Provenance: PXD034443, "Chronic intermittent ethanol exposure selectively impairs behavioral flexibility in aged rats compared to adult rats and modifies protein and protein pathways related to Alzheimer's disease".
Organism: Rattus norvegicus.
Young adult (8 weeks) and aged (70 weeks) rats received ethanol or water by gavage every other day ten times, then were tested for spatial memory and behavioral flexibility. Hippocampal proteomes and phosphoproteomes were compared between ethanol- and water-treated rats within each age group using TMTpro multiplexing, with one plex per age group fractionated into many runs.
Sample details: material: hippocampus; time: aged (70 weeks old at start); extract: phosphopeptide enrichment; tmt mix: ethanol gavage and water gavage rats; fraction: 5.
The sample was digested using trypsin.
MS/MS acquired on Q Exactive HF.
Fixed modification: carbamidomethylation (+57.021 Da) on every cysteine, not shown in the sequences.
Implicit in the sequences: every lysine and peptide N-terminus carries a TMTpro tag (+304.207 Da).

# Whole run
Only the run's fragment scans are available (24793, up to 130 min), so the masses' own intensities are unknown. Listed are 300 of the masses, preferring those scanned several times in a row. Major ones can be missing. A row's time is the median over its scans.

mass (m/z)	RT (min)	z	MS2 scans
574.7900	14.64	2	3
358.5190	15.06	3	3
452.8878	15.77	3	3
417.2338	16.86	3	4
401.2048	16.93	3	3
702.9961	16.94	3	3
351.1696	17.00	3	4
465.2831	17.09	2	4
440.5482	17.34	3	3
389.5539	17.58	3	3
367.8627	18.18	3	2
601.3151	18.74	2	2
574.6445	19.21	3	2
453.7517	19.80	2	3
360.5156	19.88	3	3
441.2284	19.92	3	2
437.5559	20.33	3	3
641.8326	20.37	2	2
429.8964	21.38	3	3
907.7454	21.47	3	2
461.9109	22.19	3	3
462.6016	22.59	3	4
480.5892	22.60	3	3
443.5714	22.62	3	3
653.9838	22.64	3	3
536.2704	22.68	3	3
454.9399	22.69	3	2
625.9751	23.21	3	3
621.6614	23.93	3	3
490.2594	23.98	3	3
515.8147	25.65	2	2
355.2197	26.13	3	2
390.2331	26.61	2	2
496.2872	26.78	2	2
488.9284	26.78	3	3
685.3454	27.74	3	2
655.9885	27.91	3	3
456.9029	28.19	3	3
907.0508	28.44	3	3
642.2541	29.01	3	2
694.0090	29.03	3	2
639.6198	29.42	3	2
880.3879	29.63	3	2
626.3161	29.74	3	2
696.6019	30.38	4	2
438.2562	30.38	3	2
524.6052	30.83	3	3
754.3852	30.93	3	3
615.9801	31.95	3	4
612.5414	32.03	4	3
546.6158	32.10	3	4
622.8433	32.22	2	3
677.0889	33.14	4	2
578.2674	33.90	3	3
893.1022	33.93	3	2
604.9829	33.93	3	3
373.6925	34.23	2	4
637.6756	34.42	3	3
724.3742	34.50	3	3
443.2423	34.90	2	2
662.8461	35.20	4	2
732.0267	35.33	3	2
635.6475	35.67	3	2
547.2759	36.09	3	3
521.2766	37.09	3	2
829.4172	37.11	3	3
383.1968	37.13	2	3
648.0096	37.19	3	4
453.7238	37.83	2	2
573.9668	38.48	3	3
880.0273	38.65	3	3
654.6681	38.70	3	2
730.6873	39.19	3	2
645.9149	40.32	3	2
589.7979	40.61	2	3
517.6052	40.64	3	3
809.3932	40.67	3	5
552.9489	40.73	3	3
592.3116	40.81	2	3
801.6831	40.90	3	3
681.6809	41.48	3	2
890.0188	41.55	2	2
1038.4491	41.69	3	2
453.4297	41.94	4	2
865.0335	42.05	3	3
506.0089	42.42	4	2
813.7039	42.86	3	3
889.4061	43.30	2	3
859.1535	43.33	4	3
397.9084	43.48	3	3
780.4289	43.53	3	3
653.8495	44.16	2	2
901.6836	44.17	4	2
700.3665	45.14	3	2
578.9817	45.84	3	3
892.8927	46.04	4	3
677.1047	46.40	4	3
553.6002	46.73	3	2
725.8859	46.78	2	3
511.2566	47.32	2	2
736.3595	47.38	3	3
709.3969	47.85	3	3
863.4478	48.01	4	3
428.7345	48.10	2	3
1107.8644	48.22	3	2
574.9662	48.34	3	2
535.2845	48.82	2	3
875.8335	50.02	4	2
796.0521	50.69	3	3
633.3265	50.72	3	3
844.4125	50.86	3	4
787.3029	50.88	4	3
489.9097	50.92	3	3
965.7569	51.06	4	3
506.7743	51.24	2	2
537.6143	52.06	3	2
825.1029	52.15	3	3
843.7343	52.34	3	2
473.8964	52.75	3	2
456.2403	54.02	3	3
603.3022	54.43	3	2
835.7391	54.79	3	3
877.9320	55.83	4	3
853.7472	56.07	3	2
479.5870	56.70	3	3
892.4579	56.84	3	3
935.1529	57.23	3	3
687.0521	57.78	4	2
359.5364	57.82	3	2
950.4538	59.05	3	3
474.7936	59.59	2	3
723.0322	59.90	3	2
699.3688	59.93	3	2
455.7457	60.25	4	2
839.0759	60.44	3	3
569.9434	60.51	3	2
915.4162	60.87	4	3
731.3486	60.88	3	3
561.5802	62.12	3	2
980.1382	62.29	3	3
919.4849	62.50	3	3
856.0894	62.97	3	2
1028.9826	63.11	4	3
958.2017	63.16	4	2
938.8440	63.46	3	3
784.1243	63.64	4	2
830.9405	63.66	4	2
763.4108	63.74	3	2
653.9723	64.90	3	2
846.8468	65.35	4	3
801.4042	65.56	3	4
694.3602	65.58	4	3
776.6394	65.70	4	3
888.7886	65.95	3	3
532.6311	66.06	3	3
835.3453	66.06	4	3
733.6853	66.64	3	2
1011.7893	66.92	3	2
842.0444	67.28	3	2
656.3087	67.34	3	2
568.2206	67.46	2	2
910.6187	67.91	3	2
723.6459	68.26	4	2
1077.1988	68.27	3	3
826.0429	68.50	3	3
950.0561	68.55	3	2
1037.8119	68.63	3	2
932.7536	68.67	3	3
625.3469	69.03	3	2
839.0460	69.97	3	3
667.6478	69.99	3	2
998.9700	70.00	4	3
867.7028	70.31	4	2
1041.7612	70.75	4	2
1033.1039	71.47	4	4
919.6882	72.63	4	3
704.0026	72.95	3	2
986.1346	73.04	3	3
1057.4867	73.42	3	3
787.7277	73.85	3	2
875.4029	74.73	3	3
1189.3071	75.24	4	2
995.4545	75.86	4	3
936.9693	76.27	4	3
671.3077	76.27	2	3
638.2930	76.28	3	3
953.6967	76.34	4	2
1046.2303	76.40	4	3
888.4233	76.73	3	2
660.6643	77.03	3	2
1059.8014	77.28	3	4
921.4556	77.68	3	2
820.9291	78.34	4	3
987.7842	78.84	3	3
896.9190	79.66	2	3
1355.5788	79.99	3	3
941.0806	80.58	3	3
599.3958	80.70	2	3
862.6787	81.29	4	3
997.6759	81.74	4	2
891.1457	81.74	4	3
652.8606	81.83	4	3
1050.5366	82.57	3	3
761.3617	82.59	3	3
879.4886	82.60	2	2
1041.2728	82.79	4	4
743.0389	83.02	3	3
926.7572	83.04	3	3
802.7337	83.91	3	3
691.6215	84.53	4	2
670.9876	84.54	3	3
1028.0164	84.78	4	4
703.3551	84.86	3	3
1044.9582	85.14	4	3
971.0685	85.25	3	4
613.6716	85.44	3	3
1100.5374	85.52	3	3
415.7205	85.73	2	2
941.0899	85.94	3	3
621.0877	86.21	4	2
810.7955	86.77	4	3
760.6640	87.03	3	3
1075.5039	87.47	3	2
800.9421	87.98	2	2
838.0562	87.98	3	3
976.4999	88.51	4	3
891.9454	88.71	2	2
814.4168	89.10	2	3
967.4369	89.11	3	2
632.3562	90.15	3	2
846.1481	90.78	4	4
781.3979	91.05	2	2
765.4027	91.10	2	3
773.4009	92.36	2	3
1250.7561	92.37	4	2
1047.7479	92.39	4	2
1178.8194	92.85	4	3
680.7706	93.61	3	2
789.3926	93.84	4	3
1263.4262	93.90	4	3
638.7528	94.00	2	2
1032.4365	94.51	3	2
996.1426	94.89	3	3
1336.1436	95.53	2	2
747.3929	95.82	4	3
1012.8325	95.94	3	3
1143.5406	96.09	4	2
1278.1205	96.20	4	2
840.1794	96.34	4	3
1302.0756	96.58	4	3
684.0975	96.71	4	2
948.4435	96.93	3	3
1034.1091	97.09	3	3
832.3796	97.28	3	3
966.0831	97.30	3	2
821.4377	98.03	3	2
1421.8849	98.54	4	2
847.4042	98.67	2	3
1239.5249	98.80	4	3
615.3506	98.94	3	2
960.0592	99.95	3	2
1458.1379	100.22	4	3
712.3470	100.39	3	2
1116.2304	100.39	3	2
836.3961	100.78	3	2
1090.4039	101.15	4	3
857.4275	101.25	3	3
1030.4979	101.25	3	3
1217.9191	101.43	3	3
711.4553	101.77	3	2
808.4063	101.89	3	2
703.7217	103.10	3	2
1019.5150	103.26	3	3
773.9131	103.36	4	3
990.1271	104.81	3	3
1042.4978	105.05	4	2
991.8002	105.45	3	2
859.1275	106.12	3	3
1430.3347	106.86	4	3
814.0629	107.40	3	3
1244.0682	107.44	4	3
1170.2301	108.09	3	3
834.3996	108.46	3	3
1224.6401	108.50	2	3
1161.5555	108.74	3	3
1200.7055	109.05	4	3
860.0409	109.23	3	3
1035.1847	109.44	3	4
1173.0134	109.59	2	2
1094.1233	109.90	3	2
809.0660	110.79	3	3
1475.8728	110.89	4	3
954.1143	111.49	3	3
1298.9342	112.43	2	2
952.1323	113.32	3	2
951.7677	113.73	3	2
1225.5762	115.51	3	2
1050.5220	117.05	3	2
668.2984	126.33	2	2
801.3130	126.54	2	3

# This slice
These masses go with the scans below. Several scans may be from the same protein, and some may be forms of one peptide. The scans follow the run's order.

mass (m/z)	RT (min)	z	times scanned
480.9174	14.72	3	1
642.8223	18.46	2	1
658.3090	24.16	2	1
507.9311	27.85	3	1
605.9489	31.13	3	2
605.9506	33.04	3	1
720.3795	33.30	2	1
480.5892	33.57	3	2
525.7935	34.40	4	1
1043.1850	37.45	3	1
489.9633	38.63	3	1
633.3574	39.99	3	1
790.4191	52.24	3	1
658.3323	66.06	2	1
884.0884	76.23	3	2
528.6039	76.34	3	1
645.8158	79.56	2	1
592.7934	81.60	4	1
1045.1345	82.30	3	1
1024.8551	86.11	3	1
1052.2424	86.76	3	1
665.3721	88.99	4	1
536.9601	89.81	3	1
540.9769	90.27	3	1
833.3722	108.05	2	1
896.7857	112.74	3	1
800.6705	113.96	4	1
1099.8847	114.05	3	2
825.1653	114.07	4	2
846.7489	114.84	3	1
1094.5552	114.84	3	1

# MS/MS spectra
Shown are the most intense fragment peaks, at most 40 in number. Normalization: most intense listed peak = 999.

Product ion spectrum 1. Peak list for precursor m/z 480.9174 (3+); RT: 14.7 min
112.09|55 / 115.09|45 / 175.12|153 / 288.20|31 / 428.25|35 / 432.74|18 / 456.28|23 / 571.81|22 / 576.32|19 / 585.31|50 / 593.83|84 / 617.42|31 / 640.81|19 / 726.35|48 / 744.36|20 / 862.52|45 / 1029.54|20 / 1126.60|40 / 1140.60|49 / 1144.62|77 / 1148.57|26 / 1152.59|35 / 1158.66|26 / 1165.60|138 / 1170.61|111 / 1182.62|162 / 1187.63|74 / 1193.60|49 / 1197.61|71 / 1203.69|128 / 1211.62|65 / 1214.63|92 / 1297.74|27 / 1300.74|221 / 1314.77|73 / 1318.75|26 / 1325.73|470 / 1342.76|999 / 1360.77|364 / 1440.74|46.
Matched peaks: 112.09 is immonium R-NH3; 175.12 is y1; 456.28 is b5-H3PO4(2+); 617.42 is b2; 726.35 is y6-H3PO4; 1440.74 is precursor
Interpretation: RRPQS[+79.9663]QER, 70%; other, 30%

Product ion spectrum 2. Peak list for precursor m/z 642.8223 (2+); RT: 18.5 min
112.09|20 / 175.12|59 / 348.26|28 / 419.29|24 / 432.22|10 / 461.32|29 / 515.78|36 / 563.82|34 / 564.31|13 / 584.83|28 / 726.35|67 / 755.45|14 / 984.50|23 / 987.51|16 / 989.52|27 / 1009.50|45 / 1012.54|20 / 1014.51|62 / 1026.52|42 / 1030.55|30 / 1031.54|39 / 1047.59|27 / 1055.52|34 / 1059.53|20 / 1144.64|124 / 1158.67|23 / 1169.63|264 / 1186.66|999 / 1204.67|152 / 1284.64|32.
Matched peaks: 112.09 is immonium R-NH3; 175.12 is y1; 432.22 is y3; 461.32 is b1; 726.35 is y6-H3PO4; 755.45 is b4-H3PO4; 1012.54 is b6-H3PO4; 1284.64 is precursor
Interpretation: RPQS[+79.9663]QER, 90%

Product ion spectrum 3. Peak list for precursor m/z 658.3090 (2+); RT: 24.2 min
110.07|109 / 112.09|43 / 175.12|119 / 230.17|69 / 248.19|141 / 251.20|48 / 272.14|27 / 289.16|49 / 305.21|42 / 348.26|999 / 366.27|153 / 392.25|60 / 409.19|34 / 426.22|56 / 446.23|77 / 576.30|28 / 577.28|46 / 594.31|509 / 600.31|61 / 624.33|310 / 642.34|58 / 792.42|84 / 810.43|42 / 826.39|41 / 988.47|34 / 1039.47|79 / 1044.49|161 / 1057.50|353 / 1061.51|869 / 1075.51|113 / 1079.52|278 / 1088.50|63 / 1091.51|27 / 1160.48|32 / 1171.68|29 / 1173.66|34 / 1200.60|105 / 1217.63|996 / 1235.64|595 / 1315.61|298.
Matched peaks: 110.07 is immonium H; 112.09 is immonium R-NH3; 175.12 is y1; 272.14 is y2-NH3; 289.16 is y2; 305.21 is tag ion; 392.25 is b1; 409.19 is y3-NH3; 426.22 is y3; 577.28 is y5-NH3; 594.31 is y5; 624.33 is b3-H3PO4; 792.42 is b5-H3PO4; 826.39 is y7-H3PO4; 1315.61 is precursor
Interpretation: SYS[+79.9663]PAHNR, 99%

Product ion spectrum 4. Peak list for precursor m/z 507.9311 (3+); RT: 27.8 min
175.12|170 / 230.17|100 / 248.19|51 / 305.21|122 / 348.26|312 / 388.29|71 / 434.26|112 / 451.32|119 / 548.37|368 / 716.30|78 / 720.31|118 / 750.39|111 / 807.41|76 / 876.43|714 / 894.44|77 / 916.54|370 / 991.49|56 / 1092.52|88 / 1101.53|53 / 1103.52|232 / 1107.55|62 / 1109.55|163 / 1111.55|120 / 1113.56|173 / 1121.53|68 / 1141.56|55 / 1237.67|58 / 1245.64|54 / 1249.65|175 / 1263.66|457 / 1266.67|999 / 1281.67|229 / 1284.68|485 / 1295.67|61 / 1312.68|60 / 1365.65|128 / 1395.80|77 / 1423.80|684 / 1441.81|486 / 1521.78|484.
Matched peaks: 305.21 is tag ion; 434.26 is b1; 451.32 is y1; 548.37 is y2; 750.39 is b3; 807.41 is b4; 876.43 is b5-H3PO4; 1521.78 is precursor
Interpretation: ECRGS[+79.9663]PK, 99%

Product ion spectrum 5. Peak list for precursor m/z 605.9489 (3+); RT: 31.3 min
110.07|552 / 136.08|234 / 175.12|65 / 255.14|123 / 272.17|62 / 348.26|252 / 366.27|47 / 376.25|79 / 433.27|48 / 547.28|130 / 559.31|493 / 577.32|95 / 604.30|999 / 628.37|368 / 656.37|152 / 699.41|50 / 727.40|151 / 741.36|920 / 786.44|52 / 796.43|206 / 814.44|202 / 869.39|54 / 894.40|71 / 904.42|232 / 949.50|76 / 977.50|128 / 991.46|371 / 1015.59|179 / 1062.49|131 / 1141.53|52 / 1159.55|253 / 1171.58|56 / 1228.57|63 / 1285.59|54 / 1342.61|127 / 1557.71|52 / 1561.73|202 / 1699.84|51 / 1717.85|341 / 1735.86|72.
Matched peaks: 110.07 is immonium H; 136.08 is immonium Y; 175.12 is y1; 255.14 is y2-NH3; 272.17 is y2; 348.26 is a1; 376.25 is b1; 433.27 is b2; 547.28 is y5; 559.31 is b4-H3PO4; 604.30 is y6; 656.37 is b5-H3PO4; 727.40 is b6-H3PO4; 741.36 is y7; 814.44 is b7-H3PO4; 894.40 is b7-H2O; 904.42 is y8; 977.50 is b8-H3PO4; 991.46 is y9; 1062.49 is y10; 1141.53 is y11-H2O; 1159.55 is y11; 1171.58 is b10-H3PO4; 1228.57 is y12-H3PO4; 1285.59 is y13-H3PO4; 1342.61 is y14-H3PO4
Interpretation: AGGS[+79.9663]PASYHGSTSPR, 99%

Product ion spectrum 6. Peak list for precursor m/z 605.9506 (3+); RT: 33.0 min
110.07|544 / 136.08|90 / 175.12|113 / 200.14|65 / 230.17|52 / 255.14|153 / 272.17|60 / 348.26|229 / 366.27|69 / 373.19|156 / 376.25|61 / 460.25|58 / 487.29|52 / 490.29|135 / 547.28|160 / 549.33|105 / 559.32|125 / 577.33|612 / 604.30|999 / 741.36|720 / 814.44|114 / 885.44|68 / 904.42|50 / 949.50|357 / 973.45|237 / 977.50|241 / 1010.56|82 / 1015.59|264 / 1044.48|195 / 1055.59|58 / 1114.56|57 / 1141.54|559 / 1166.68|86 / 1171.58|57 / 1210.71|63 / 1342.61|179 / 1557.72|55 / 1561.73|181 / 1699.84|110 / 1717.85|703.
Same precursor as scan 5, but 2 min later. A modification may sit on another residue here, which would move the fragments between the two sites. The peaks in common include scan 5's b1, y1, y2, y5, y6, y7 and y8.
Matched peaks: 110.07 is immonium H; 136.08 is immonium Y; 175.12 is y1; 255.14 is y2-NH3; 272.17 is y2; 348.26 is a1; 376.25 is b1; 460.25 is y4; 490.29 is b3; 547.28 is y5; 549.33 is a4; 559.32 is b4-H2O; 577.33 is b4; 604.30 is y6; 741.36 is y7; 814.44 is b7-H3PO4; 904.42 is y8; 973.45 is y9-H3PO4; 977.50 is b8-H3PO4; 1044.48 is y10-H3PO4; 1114.56 is b9-H3PO4; 1141.54 is y11-H3PO4; 1171.58 is b10-H3PO4; 1342.61 is y14-H3PO4
Interpretation: AGGSPAS[+79.9663]YHGSTSPR, 99%

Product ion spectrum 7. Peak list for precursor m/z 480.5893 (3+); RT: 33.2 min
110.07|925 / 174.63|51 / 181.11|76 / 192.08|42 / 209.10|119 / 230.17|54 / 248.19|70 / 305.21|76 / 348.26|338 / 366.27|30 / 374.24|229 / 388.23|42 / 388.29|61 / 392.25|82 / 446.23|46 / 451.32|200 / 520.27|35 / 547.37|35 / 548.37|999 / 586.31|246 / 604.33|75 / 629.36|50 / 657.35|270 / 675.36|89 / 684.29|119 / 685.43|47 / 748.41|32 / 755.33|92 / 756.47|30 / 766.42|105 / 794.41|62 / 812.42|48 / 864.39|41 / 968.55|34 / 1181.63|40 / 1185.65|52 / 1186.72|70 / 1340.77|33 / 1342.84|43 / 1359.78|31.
Matched peaks: 110.07 is immonium H; 181.11 is internal AH-CO; 209.10 is internal AH; 305.21 is tag ion; 446.23 is b6-H3PO4(2+); 451.32 is y1; 548.37 is y2; 586.31 is b3-H3PO4; 657.35 is b4-H3PO4; 684.29 is b3; 685.43 is y3; 755.33 is b4; 756.47 is y4; 794.41 is b5-H3PO4; 968.55 is y6
Interpretation: S[+79.9663]PDAHPK, 99%

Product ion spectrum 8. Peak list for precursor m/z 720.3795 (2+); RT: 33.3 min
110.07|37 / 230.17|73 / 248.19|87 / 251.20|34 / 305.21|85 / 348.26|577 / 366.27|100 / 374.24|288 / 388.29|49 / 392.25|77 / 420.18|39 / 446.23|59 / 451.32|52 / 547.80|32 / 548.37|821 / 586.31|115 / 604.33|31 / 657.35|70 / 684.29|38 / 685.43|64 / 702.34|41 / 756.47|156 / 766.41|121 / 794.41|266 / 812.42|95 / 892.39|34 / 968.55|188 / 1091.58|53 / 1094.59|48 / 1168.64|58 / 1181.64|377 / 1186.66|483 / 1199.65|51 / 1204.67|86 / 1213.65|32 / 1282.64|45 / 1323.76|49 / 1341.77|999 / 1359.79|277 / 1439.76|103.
The same neutral mass as scan 7, at another charge and at about the same time. The peaks in common include scan 7's b3, y1, y2, y3, y4 and y6.
Matched peaks: 110.07 is immonium H; 305.21 is tag ion; 446.23 is b6-H3PO4(2+); 451.32 is y1; 548.37 is y2; 586.31 is b3-H3PO4; 657.35 is b4-H3PO4; 684.29 is b3; 685.43 is y3; 756.47 is y4; 794.41 is b5-H3PO4; 892.39 is b5; 968.55 is y6; 1439.76 is precursor
Interpretation: S[+79.9663]PDAHPK, 99%

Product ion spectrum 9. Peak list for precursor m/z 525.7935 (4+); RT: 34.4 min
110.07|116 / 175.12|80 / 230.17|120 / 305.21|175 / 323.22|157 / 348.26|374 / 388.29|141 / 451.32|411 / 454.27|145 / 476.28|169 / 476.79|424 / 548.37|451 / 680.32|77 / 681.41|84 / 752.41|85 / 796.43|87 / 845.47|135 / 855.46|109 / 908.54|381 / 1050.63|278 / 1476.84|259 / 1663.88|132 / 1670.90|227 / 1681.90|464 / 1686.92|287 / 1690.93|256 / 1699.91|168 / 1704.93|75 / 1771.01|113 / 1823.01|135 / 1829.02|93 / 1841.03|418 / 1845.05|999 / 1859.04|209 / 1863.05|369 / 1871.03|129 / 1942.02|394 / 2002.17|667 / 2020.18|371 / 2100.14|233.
Matched peaks: 305.21 is tag ion; 451.32 is y1; 681.41 is y3; 2100.14 is precursor
Interpretation: ERS[+79.9663]TEKTEK, 60%; ERST[+79.9663]EKTEK, 30%
The doubt is over which residue is modified.

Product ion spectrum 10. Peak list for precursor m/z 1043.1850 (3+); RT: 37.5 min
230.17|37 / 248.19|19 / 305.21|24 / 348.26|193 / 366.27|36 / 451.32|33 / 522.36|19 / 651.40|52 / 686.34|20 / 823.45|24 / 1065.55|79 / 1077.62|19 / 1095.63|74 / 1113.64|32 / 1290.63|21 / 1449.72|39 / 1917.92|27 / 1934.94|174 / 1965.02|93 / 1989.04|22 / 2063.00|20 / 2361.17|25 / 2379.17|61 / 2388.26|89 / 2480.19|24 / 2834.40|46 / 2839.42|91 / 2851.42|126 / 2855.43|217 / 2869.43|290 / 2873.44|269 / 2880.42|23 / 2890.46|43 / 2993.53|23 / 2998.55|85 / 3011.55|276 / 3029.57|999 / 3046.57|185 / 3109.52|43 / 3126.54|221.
Matched peaks: 305.21 is tag ion; 451.32 is y1; 522.36 is y2; 651.40 is y3; 823.45 is y5; 1065.55 is y7; 1095.63 is b5-H2O; 1113.64 is b5; 1290.63 is y10-H2O; 1965.02 is b14-H3PO4; 2063.00 is b14; 2379.17 is b18-H3PO4
Interpretation: SSSKDS[+79.9663]RPSQAAGDNQGDEAK, 25%; S[+79.9663]SSKDSRPSQAAGDNQGDEAK, 20%; SS[+79.9663]SKDSRPSQAAGDNQGDEAK, 15%; SSSKDSRPS[+79.9663]QAAGDNQGDEAK, 15%; other, 25%
The doubt is over which residue is modified.

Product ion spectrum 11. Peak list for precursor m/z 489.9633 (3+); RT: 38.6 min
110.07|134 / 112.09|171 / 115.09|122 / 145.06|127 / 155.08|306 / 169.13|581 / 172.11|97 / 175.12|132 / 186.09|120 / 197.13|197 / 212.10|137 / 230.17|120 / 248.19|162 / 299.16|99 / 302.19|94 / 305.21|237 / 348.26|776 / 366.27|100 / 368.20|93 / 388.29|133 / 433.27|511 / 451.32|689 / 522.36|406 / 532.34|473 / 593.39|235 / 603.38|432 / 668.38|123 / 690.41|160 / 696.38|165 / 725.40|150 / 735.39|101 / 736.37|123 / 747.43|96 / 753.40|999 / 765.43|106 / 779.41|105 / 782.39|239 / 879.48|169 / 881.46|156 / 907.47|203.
Matched peaks: 305.21 is tag ion; 433.27 is b1; 451.32 is y1; 522.36 is y2; 532.34 is b2; 593.39 is y3; 603.38 is b3; 690.41 is b4; 747.43 is b5
Interpretation: QVASGQAAK, 99%

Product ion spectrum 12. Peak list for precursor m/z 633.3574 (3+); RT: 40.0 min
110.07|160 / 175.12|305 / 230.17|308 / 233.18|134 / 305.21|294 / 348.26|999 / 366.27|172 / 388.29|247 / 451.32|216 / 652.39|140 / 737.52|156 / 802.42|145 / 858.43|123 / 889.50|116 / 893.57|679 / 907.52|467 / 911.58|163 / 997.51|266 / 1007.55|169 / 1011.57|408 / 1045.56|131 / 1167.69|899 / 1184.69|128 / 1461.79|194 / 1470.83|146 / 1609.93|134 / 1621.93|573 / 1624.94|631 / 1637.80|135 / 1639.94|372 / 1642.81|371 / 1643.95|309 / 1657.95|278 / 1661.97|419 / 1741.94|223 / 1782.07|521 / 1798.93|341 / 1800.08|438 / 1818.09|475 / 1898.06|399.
Matched peaks: 305.21 is tag ion; 451.32 is y1; 652.39 is y3; 737.52 is b1; 889.50 is y6-H2O; 893.57 is b3-H3PO4; 907.52 is y6; 1898.06 is precursor
Interpretation: KSS[+79.9663]PGTSNK, 45%; KSSPGT[+79.9663]SNK, 20%; other, 35%
The doubt is over which residue is modified.

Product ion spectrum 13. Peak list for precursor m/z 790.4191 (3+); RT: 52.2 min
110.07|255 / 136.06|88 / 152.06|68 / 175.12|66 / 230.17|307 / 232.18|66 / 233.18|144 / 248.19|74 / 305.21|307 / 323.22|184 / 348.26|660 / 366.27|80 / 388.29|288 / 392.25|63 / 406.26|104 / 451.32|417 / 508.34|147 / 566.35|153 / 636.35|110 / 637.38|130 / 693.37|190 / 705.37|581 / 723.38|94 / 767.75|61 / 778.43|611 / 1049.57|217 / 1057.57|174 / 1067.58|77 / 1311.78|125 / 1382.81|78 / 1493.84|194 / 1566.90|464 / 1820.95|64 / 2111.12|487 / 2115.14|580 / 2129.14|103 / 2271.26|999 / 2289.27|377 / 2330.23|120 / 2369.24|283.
Matched peaks: 305.21 is tag ion; 406.26 is b1; 451.32 is y1; 566.35 is y2; 636.35 is b3; 705.37 is b4-H3PO4; 778.43 is y4; 1311.78 is y6; 1382.81 is y7; 1493.84 is b9-H3PO4; 1566.90 is y9; 1820.95 is b12-H3PO4; 2369.24 is precursor
Interpretation: TTES[+79.9663]PSATKPDDK, 65%; TTESPS[+79.9663]ATKPDDK, 30%
The doubt is over which residue is modified.

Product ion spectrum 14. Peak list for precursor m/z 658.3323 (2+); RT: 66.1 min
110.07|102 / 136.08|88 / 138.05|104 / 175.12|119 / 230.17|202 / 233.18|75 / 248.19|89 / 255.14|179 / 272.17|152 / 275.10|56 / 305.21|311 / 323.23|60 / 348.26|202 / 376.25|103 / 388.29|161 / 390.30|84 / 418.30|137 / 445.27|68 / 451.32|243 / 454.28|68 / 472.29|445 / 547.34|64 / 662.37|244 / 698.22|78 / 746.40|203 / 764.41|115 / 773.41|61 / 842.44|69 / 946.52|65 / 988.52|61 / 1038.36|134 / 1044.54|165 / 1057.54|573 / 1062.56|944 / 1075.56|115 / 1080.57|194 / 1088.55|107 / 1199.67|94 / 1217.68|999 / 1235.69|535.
Matched peaks: 175.12 is y1; 255.14 is y2-NH3; 272.17 is y2; 305.21 is tag ion; 348.26 is a1; 376.25 is b1; 445.27 is b2-H3PO4; 454.28 is y4-H2O; 472.29 is y4; 746.40 is b5-H3PO4; 773.41 is y7; 842.44 is y8-H3PO4; 946.52 is b7-H3PO4
Interpretation: AS[+79.9663]VSDLSPR, 90%; ASVSDLS[+79.9663]PR, 5%
The doubt is over which residue is modified.

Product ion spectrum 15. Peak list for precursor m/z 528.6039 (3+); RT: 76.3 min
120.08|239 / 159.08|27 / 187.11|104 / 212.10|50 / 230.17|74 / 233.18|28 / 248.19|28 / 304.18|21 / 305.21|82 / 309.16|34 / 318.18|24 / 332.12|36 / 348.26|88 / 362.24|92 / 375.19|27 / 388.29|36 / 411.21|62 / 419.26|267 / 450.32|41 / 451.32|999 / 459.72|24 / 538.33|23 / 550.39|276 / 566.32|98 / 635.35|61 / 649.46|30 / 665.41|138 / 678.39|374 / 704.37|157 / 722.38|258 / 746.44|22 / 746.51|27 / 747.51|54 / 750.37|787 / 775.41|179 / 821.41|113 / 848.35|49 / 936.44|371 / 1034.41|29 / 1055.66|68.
Matched peaks: 120.08 is immonium F; 305.21 is tag ion; 362.24 is b1; 419.26 is b2; 451.32 is y1; 538.33 is a3; 550.39 is y2; 566.32 is b3; 635.35 is b4-H3PO4; 665.41 is y3; 750.37 is b5-H3PO4; 821.41 is b6-H3PO4; 848.35 is b5; 936.44 is b7-H3PO4; 1034.41 is b7
Interpretation: GGFS[+79.9663]DADVK, 99%

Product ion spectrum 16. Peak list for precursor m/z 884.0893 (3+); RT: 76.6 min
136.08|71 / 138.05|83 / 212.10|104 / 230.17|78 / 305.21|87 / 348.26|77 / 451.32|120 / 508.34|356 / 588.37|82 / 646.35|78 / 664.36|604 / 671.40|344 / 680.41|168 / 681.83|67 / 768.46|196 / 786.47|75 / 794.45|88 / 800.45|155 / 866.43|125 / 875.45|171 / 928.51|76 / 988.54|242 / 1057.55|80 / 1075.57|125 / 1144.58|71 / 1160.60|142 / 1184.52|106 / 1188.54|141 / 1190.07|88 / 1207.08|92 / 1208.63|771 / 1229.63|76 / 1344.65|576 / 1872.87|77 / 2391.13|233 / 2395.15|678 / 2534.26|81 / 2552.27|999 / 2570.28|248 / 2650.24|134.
Matched peaks: 136.08 is immonium Y; 305.21 is tag ion; 451.32 is y1; 508.34 is y2; 646.35 is b4-H2O; 664.36 is b4; 671.40 is y3; 800.45 is y4; 875.45 is b6; 928.51 is y5; 988.54 is b7; 1057.55 is y6; 1075.57 is b8; 1144.58 is y7; 2650.24 is precursor
Interpretation: GSSQPNLSTS[+79.9663]YSEQEYGK, 50%; GSSQPNLSTSY[+79.9663]SEQEYGK, 20%; GSSQPNLST[+79.9663]SYSEQEYGK, 20%
The doubt is over which residue is modified.

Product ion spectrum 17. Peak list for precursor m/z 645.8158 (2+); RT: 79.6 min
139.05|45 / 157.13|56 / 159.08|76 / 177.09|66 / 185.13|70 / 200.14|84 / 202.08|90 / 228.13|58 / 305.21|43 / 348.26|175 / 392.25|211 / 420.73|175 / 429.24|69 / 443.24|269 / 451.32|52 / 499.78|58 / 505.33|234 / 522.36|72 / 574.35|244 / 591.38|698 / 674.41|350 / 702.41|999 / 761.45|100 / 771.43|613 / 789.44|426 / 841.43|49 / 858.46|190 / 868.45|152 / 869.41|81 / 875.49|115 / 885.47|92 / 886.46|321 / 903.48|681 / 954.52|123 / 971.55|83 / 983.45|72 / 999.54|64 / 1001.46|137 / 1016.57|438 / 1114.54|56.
Matched peaks: 157.13 is internal LA-CO; 159.08 is y2-H2O; 177.09 is y2; 185.13 is internal LA; 200.14 is internal NL-CO; 202.08 is internal SN; 228.13 is internal NL; 305.21 is tag ion; 392.25 is b1; 505.33 is b2; 574.35 is b3-H3PO4; 702.41 is b4-H3PO4; 789.44 is b5-H3PO4; 869.41 is b5-H2O; 903.48 is b6-H3PO4; 983.45 is b6-H2O; 1001.46 is b6; 1016.57 is b7-H3PO4; 1114.54 is b7
Interpretation: SLS[+79.9663]QSNLAS, 98%

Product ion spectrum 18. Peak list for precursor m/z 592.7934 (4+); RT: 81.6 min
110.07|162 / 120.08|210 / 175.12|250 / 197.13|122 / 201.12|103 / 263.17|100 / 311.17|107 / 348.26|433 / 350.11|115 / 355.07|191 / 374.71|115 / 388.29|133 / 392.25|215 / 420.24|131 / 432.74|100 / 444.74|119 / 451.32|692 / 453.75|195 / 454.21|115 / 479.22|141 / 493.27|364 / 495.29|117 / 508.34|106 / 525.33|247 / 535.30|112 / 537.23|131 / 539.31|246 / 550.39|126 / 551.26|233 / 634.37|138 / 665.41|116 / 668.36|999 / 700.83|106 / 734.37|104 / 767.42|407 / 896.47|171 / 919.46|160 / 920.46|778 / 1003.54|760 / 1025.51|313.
Matched peaks: 120.08 is immonium F; 175.12 is y1; 263.17 is y4(2+); 392.25 is b1; 453.75 is y8-H3PO4(2+); 454.21 is y7(2+); 525.33 is y4; 539.31 is b2; 551.26 is y9(2+); 668.36 is b3; 767.42 is b4; 896.47 is b5; 1003.54 is y9-H3PO4; 1025.51 is b6
Interpretation: SFEVEEIEPPNST[+79.9663]PPRR, 60%; SFEVEEIEPPNS[+79.9663]TPPRR, 40%
The doubt is over which residue is modified.

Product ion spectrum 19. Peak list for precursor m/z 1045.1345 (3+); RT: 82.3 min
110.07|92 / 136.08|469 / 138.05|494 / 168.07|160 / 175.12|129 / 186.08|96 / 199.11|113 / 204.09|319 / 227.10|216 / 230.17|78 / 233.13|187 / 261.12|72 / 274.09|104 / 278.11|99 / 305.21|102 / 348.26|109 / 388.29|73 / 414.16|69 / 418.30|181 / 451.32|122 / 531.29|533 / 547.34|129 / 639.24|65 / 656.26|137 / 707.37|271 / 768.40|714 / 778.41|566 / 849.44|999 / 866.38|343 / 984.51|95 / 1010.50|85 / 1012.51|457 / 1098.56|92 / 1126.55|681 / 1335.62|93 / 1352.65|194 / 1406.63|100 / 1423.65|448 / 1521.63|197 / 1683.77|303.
Matched peaks: 136.08 is immonium Y; 175.12 is y1; 199.11 is internal PE-CO; 227.10 is internal PE; 233.13 is internal PY-CO; 261.12 is internal PY; 278.11 is internal YN; 305.21 is tag ion; 414.16 is internal PSND; 418.30 is b1; 531.29 is y5; 547.34 is b2; 656.26 is internal PSNDNQ; 707.37 is b3; 768.40 is y8-H3PO4; 778.41 is b4; 849.44 is b5; 866.38 is y8; 984.51 is a6; 1010.50 is y10-H3PO4; 1012.51 is b6; 1098.56 is a7; 1126.55 is b7; 1335.62 is b9-NH3; 1352.65 is b9; 1423.65 is y14-H3PO4; 1521.63 is y14; 1683.77 is y16-H3PO4
Interpretation: IECAAYNPEPYPSNDNQPAS[+79.9663]PSTAR, 99%

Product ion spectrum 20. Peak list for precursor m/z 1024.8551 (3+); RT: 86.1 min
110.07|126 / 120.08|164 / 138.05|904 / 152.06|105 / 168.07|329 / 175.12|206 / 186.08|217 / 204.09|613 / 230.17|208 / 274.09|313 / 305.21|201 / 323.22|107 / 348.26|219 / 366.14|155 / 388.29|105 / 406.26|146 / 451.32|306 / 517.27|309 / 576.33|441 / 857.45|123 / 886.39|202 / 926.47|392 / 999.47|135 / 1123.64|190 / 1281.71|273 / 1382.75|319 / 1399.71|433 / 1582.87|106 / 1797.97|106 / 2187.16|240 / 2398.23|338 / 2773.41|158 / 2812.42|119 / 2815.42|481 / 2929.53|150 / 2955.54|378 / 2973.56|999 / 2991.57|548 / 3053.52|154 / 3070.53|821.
Matched peaks: 120.08 is immonium F; 175.12 is y1; 305.21 is tag ion; 406.26 is b1; 517.27 is y5; 576.33 is b3-H3PO4; 886.39 is b5; 999.47 is b6; 1123.64 is y8; 1281.71 is y10; 1382.75 is y11; 1582.87 is y13; 1797.97 is y15; 2187.16 is y18
Interpretation: TTS[+79.9663]PDLFESQSLTSASSKPSSAR, 85%; TT[+79.9663]SPDLFESQSLTSASSKPSSAR, 10%
The doubt is over which residue is modified.

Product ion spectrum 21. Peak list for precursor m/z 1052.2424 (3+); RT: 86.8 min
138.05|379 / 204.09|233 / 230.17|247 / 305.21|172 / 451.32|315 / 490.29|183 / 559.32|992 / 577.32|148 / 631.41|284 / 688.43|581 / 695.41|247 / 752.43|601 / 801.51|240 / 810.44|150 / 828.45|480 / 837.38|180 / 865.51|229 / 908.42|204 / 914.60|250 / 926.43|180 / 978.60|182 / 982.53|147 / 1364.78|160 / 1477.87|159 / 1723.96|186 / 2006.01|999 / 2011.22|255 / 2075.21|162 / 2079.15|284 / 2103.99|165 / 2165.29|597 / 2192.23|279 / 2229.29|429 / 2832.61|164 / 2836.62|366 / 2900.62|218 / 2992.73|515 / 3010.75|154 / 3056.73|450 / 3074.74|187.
Matched peaks: 305.21 is tag ion; 451.32 is y1; 490.29 is b2; 559.32 is b3-H3PO4; 631.41 is y3-CH4SO; 688.43 is y4-CH4SO; 695.41 is y3; 752.43 is y4; 801.51 is y5-CH4SO; 828.45 is b6-H3PO4; 837.38 is b5-H2O; 865.51 is y5; 908.42 is b6-H2O; 914.60 is y6-CH4SO; 926.43 is b6; 978.60 is y6; 982.53 is b8-H3PO4; 1723.96 is b12-H3PO4; 2011.22 is y14-CH4SO; 2075.21 is y14; 2079.15 is b16-H3PO4; 2165.29 is y16-CH4SO; 2192.23 is b17-H3PO4; 2229.29 is y16
Interpretation: GQS[+79.9663]PTAPGPPKDQGAVLLGPM[+15.9949]K, 90%

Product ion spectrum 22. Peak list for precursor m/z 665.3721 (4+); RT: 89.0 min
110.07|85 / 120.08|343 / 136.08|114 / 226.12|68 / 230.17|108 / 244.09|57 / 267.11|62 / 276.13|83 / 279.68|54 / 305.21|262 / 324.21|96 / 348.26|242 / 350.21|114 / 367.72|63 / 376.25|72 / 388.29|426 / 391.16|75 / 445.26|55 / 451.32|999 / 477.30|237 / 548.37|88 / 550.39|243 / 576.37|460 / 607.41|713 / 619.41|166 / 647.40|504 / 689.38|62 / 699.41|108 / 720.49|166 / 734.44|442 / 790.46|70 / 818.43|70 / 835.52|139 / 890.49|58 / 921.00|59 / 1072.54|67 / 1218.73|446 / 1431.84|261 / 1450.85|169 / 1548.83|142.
Matched peaks: 120.08 is immonium F; 244.09 is internal QD; 276.13 is internal FQ; 305.21 is tag ion; 348.26 is a1; 376.25 is b1; 391.16 is internal FQD; 451.32 is y1; 477.30 is b2; 548.37 is a3; 550.39 is y2; 576.37 is b3; 607.41 is y3; 619.41 is a4; 647.40 is b4; 720.49 is y4; 734.44 is b5; 835.52 is y5; 890.49 is b7-H3PO4; 921.00 is b12-H3PO4(2+); 1450.85 is b9-H3PO4; 1548.83 is b9
Interpretation: ATVASSS[+79.9663]QKFQDLGVK, 70%; ATVASS[+79.9663]SQKFQDLGVK, 30%
The doubt is over which residue is modified.

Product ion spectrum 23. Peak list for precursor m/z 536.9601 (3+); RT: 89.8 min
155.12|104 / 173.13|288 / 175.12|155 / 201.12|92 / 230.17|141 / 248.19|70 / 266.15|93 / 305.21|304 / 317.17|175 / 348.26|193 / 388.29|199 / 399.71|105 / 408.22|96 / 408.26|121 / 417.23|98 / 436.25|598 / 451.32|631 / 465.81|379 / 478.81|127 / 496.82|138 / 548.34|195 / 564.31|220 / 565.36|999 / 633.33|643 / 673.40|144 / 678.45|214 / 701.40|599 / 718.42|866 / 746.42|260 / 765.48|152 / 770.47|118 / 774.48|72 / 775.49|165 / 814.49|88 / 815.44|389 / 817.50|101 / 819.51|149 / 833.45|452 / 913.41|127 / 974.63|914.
Matched peaks: 173.13 is internal LS-CO; 201.12 is internal LS; 305.21 is tag ion; 408.26 is a1; 436.25 is b1; 451.32 is y1; 548.34 is y2-NH3; 564.31 is b2; 565.36 is y2; 633.33 is b3-H3PO4; 678.45 is y3; 746.42 is b4-H3PO4; 765.48 is y4; 833.45 is b5-H3PO4; 913.41 is b5-H2O
Interpretation: MQS[+79.9663]LSLNK, 99%

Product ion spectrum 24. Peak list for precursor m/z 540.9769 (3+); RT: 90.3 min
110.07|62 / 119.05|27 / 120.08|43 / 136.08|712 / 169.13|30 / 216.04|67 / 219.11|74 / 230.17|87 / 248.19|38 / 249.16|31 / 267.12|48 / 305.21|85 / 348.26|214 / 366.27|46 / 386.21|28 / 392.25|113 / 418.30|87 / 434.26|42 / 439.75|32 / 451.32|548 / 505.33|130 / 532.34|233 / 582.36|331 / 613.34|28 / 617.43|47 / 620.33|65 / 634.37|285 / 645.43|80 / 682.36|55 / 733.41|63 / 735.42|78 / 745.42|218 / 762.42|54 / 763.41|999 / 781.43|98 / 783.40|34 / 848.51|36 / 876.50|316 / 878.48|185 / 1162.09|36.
Matched peaks: 136.08 is immonium Y; 305.21 is tag ion; 392.25 is b1; 451.32 is y1; 505.33 is b2; 582.36 is y2; 634.37 is b3; 735.42 is a4; 745.42 is y3; 763.41 is b4; 848.51 is a5; 876.50 is b5
Interpretation: SLEEIYMK, 99%

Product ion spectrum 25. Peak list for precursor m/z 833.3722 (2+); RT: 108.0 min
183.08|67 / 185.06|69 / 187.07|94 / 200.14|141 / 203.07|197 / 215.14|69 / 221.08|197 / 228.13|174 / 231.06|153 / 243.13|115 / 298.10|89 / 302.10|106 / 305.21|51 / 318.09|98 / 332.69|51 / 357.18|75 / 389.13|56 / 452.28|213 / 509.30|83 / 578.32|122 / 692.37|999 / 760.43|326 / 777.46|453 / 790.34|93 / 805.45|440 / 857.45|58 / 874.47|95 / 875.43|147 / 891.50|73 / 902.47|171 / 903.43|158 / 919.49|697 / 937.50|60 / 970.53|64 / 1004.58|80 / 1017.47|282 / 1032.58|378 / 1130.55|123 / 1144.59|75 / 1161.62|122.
Matched peaks: 187.07 is internal AD; 200.14 is internal NI-CO; 203.07 is y2-H2O; 215.14 is internal LE-CO; 221.08 is y2; 228.13 is internal NI; 231.06 is internal DD; 243.13 is internal LE; 302.10 is internal ADD; 305.21 is tag ion; 318.09 is y3-H2O; 357.18 is internal NLE; 389.13 is y4-H2O; 452.28 is b1; 509.30 is b2; 578.32 is b3-H3PO4; 692.37 is b4-H3PO4; 790.34 is b4; 805.45 is b5-H3PO4; 875.43 is a5; 903.43 is b5; 919.49 is b6-H3PO4; 1017.47 is b6; 1032.58 is b7-H3PO4; 1130.55 is b7; 1161.62 is b8-H3PO4
Interpretation: FGS[+79.9663]NINLEADDS, 99%

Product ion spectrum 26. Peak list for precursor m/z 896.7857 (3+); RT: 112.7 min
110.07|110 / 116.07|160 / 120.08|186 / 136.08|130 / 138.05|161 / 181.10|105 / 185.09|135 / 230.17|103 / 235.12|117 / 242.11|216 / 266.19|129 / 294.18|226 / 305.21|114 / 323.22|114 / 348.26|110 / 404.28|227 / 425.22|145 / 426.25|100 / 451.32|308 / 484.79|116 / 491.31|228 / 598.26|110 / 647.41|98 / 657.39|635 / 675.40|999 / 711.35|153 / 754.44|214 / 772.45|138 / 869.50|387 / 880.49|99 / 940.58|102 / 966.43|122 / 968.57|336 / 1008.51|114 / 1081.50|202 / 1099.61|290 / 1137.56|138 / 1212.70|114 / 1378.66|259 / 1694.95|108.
Matched peaks: 110.07 is immonium H; 116.07 is y1; 136.08 is immonium Y; 185.09 is y2-H3PO4; 235.12 is internal PH; 242.11 is y3-H3PO4; 294.18 is internal PPV; 305.21 is tag ion; 404.28 is b1; 425.22 is internal PPVM; 491.31 is b2; 598.26 is internal PHAEY; 647.41 is a4; 657.39 is b4-H2O; 675.40 is b4; 711.35 is internal PHAEYI; 754.44 is b5-H2O; 772.45 is b5; 869.50 is b6; 940.58 is a7; 968.57 is b7; 1081.50 is y10-H3PO4; 1099.61 is b8; 1212.70 is b9; 1378.66 is y13-H3PO4
Interpretation: VSPSPPVMIPTVPHAEYIEGS[+79.9663]P, 98%

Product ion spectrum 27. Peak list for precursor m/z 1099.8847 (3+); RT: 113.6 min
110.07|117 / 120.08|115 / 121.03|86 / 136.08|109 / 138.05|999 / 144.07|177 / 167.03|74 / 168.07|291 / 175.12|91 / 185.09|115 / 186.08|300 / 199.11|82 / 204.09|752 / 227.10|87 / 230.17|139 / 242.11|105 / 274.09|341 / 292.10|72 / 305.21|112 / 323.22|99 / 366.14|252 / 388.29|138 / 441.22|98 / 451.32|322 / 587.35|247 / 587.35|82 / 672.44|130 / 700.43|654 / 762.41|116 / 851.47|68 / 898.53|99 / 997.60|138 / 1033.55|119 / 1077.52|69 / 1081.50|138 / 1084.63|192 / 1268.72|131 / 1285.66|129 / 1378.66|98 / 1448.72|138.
Matched peaks: 110.07 is immonium H; 136.08 is immonium Y; 185.09 is y2-H3PO4; 242.11 is y3-H3PO4; 305.21 is tag ion; 441.22 is internal PPVM[+15.9949]; 587.35 is b3; 672.44 is a4; 700.43 is b4; 898.53 is b6; 997.60 is b7; 1081.50 is y10-H3PO4; 1084.63 is b8; 1268.72 is b10; 1378.66 is y13-H3PO4
Interpretation: GPQLPTVSPSPPVM[+15.9949]IPTVPHAEYIEGS[+79.9663]P, 85%; other, 15%

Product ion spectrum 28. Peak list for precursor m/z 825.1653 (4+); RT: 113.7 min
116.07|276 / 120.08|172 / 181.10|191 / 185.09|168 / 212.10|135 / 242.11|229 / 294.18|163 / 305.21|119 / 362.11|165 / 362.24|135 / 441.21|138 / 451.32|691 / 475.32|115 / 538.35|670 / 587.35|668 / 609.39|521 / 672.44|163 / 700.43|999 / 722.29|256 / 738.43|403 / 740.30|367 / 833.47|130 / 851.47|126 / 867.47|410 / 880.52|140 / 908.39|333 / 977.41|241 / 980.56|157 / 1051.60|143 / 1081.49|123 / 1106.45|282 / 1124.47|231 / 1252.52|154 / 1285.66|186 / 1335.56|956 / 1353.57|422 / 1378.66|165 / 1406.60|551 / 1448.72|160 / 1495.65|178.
Matched peaks: 116.07 is y1; 185.09 is y2-H2O; 242.11 is y3-H2O; 294.18 is internal PPV; 305.21 is tag ion; 362.24 is b1; 441.21 is internal PPVM[+15.9949]; 587.35 is b3; 672.44 is a4; 700.43 is b4; 880.52 is b6-H2O; 980.56 is b7-NH3; 1081.49 is y10-H2O; 1378.66 is y13-H2O
Interpretation: GPQLPTVS[+79.9663]PSPPVM[+15.9949]IPTVPHAEYIEGSP, 25%; GPQLPTVSPSPPVM[+15.9949]IPTVPHAEYIEGS[+79.9663]P, 15%; GPQLPT[+79.9663]VSPSPPVM[+15.9949]IPTVPHAEYIEGSP, 15%; GPQLPTVSPS[+79.9663]PPVM[+15.9949]IPTVPHAEYIEGSP, 5%; other, 40%
The doubt is over which residue is modified.

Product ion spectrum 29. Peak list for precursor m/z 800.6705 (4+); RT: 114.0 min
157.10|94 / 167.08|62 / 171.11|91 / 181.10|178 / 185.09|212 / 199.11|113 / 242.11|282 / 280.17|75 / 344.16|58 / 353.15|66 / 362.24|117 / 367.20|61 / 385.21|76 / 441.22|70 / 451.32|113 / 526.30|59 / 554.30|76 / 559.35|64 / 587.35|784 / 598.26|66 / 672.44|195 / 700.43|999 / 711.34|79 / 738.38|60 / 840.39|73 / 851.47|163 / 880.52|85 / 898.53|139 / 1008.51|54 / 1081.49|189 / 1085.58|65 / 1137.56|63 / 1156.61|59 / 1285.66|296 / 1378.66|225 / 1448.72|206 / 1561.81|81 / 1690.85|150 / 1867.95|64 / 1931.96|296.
Matched peaks: 167.08 is y2-H2O; 171.11 is internal PT-CO; 181.10 is internal PT-H2O; 185.09 is y2; 199.11 is internal PT; 242.11 is y3; 344.16 is internal PVM[+15.9949]; 353.15 is y4-H2O; 362.24 is b1; 385.21 is internal PTVS; 441.22 is internal PPVM[+15.9949]; 554.30 is internal PPVM[+15.9949]I; 559.35 is a3; 587.35 is b3; 598.26 is internal PHAEY; 672.44 is a4; 700.43 is b4; 711.34 is internal PHAEYI; 880.52 is b6-H2O; 898.53 is b6; 1081.49 is y10; 1378.66 is y13; 1867.95 is y18-CH4SO; 1931.96 is y18
Interpretation: GPQLPTVSPSPPVM[+15.9949]IPTVPHAEYIEGS[-18.0106]P, 30%; other, 70%

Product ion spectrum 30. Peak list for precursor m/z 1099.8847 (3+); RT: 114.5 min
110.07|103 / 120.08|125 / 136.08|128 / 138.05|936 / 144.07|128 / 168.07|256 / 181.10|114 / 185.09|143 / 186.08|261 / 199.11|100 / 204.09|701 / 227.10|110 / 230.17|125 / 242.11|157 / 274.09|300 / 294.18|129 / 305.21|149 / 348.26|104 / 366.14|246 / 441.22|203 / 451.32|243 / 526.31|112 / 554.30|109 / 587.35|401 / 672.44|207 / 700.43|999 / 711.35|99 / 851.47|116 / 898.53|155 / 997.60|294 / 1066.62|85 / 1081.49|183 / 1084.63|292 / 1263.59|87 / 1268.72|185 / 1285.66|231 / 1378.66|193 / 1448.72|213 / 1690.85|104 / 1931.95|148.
Same precursor as scan 27. Recurring here: scan 27's b3, b4, b6, b7, b8 and b10.
Matched peaks: 110.07 is immonium H; 136.08 is immonium Y; 185.09 is y2-H3PO4; 242.11 is y3-H3PO4; 294.18 is internal PPV; 305.21 is tag ion; 441.22 is internal PPVM[+15.9949]; 554.30 is internal PPVM[+15.9949]I; 587.35 is b3; 672.44 is a4; 700.43 is b4; 711.35 is internal PHAEYI; 898.53 is b6; 997.60 is b7; 1066.62 is b8-H2O; 1081.49 is y10-H3PO4; 1084.63 is b8; 1268.72 is b10; 1378.66 is y13-H3PO4; 1931.95 is y18-H3PO4
Interpretation: GPQLPTVSPSPPVM[+15.9949]IPTVPHAEYIEGS[+79.9663]P, 90%

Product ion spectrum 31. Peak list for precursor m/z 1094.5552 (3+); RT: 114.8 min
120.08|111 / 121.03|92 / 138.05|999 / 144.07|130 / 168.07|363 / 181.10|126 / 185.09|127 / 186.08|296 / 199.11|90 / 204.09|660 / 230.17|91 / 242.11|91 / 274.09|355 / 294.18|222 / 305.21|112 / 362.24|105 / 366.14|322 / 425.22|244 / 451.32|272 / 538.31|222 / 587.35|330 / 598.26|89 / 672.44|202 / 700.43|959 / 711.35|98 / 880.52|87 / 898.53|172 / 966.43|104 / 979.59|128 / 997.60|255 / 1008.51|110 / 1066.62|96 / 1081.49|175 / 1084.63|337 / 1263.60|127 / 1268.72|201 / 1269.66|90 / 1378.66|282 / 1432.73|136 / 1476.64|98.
Against scan 27, this peptide measures about 15.99 Da lighter. The peaks in common include scan 27's b3, b4, b6, b7, b8 and b10.
Matched peaks: 185.09 is y2-H3PO4; 242.11 is y3-H3PO4; 294.18 is internal PPV; 305.21 is tag ion; 362.24 is b1; 425.22 is internal PPVM; 538.31 is internal PPVMI; 587.35 is b3; 598.26 is internal PHAEY; 672.44 is a4; 700.43 is b4; 711.35 is internal PHAEYI; 880.52 is b6-H2O; 898.53 is b6; 979.59 is b7-H2O; 997.60 is b7; 1066.62 is b8-H2O; 1081.49 is y10-H3PO4; 1084.63 is b8; 1268.72 is b10; 1378.66 is y13-H3PO4; 1476.64 is y13
Interpretation: GPQLPTVSPSPPVMIPTVPHAEYIEGS[+79.9663]P, 85%; other, 15%

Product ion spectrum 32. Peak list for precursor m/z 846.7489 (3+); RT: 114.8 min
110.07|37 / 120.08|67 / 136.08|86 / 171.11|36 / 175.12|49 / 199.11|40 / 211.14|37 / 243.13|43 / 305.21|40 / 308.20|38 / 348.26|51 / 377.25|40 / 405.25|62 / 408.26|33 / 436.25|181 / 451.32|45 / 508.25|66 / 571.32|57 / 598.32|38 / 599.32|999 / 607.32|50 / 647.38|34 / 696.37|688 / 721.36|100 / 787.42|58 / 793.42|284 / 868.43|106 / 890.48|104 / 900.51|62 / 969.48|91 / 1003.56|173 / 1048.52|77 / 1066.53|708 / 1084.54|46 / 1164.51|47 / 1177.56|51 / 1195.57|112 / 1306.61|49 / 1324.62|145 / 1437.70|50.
Matched peaks: 120.08 is immonium F; 136.08 is immonium Y; 171.11 is internal PT-CO; 175.12 is y1; 199.11 is internal PT; 211.14 is internal PL; 243.13 is internal IE; 305.21 is tag ion; 308.20 is internal PPL; 405.25 is internal PPPL; 408.26 is a1; 436.25 is b1; 508.25 is y4-H3PO4; 571.32 is a2; 599.32 is b2; 607.32 is y5-H3PO4; 647.38 is internal PPPLIE; 696.37 is b3; 721.36 is y6-H3PO4; 793.42 is b4; 868.43 is y7-H3PO4; 890.48 is b5; 969.48 is y8-H3PO4; 1003.56 is b6; 1066.53 is y9-H3PO4; 1164.51 is y9; 1195.57 is y10-H3PO4; 1324.62 is y11-H3PO4; 1437.70 is y12-H3PO4
Interpretation: MYPPPLIEEPTFNVS[+79.9663]YTR, 65%; MYPPPLIEEPTFNVSYT[+79.9663]R, 30%
The doubt is over which residue is modified.

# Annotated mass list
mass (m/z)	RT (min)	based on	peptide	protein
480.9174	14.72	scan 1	RRPQS[+79.9663]QER (uncertain)	Map6, if the peptide is right
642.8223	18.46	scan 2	RPQS[+79.9663]QER	Map6
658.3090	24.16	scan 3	SYS[+79.9663]PAHNR	Thrap3
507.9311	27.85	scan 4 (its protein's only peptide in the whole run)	ECRGS[+79.9663]PK	Phactr3 (rests on one peptide)
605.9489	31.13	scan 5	AGGS[+79.9663]PASYHGSTSPR	a variant or close relative of Epn2
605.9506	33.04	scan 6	AGGSPAS[+79.9663]YHGSTSPR	a variant or close relative of Epn2
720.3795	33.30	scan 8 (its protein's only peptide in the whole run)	S[+79.9663]PDAHPK	Adar (rests on one peptide)
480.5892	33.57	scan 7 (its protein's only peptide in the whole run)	S[+79.9663]PDAHPK	Adar (rests on one peptide)
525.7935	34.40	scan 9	ERS[+79.9663]TEKTEK (site uncertain)	Thrap3
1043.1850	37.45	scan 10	SSSKDS[+79.9663]RPSQAAGDNQGDEAK (only a guess)	Thrap3, if the peptide is right
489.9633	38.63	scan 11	QVASGQAAK	Map6
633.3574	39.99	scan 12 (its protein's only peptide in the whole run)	KSS[+79.9663]PGTSNK (only a guess)	Rasa1, if the peptide is right (rests on one peptide)
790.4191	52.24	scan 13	TTES[+79.9663]PSATKPDDK (site uncertain)	Map6
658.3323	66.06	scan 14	AS[+79.9663]VSDLSPR (site uncertain)	Thrap3
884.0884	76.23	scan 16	GSSQPNLSTS[+79.9663]YSEQEYGK (site uncertain)	Epn2
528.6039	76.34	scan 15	GGFS[+79.9663]DADVK	Thrap3
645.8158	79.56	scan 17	SLS[+79.9663]QSNLAS	Adcy2
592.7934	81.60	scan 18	SFEVEEIEPPNST[+79.9663]PPRR (site uncertain)	Septin9
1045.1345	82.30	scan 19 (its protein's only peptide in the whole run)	IECAAYNPEPYPSNDNQPAS[+79.9663]PSTAR	Arhgef10 (rests on one peptide)
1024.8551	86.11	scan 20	TTS[+79.9663]PDLFESQSLTSASSKPSSAR (site uncertain)	Epn2
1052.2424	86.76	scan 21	GQS[+79.9663]PTAPGPPKDQGAVLLGPM[+15.9949]K	Map6
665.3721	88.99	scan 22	ATVASSS[+79.9663]QKFQDLGVK (site uncertain)	Septin9
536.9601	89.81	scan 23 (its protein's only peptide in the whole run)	MQS[+79.9663]LSLNK	Pdap1 (rests on one peptide)
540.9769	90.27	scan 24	SLEEIYMK	Impact
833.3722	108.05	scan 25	FGS[+79.9663]NINLEADDS	Pfdn4
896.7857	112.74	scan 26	VSPSPPVMIPTVPHAEYIEGS[+79.9663]P	Map6
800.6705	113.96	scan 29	GPQLPTVSPSPPVM[+15.9949]IPTVPHAEYIEGS[-18.0106]P (only a guess)	Map6, if the peptide is right
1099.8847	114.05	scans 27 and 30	GPQLPTVSPSPPVM[+15.9949]IPTVPHAEYIEGS[+79.9663]P	Map6
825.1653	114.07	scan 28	GPQLPTVS[+79.9663]PSPPVM[+15.9949]IPTVPHAEYIEGSP (only a guess)	Map6, if the peptide is right
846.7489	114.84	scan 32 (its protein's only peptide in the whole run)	MYPPPLIEEPTFNVS[+79.9663]YTR (site uncertain)	Vopp1 (rests on one peptide)
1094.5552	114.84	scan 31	GPQLPTVSPSPPVMIPTVPHAEYIEGS[+79.9663]P	Map6

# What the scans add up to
- Scans 2, 11, 13, 21, 26, 27, 30 and 31: 6 peptides of Microtubule-associated protein 6 (Map6, Q63560). These scans cover residues 195-201, 576-584, 587-599, 679-700 and 925-952 of its 952 residues. Scans 1, 28 and 29 may belong here too.
- Scans 3, 9, 14 and 15: 4 peptides of Thyroid hormone receptor-associated protein 3 (Thrap3, Q5M7V8). These scans cover residues 53-60, 237-245, 376-384 and 748-756 of its 951 residues. Scan 10 may belong here too.
- Scans 5, 6, 16 and 20: 3 peptides of Epsin 2 (Epn2, F1LQ45) or of its close relatives.
- Scans 18 and 22: 2 peptides of Septin-9 (Septin9, Q9QZR6). These scans cover residues 12-28 and 36-51 of its 564 residues.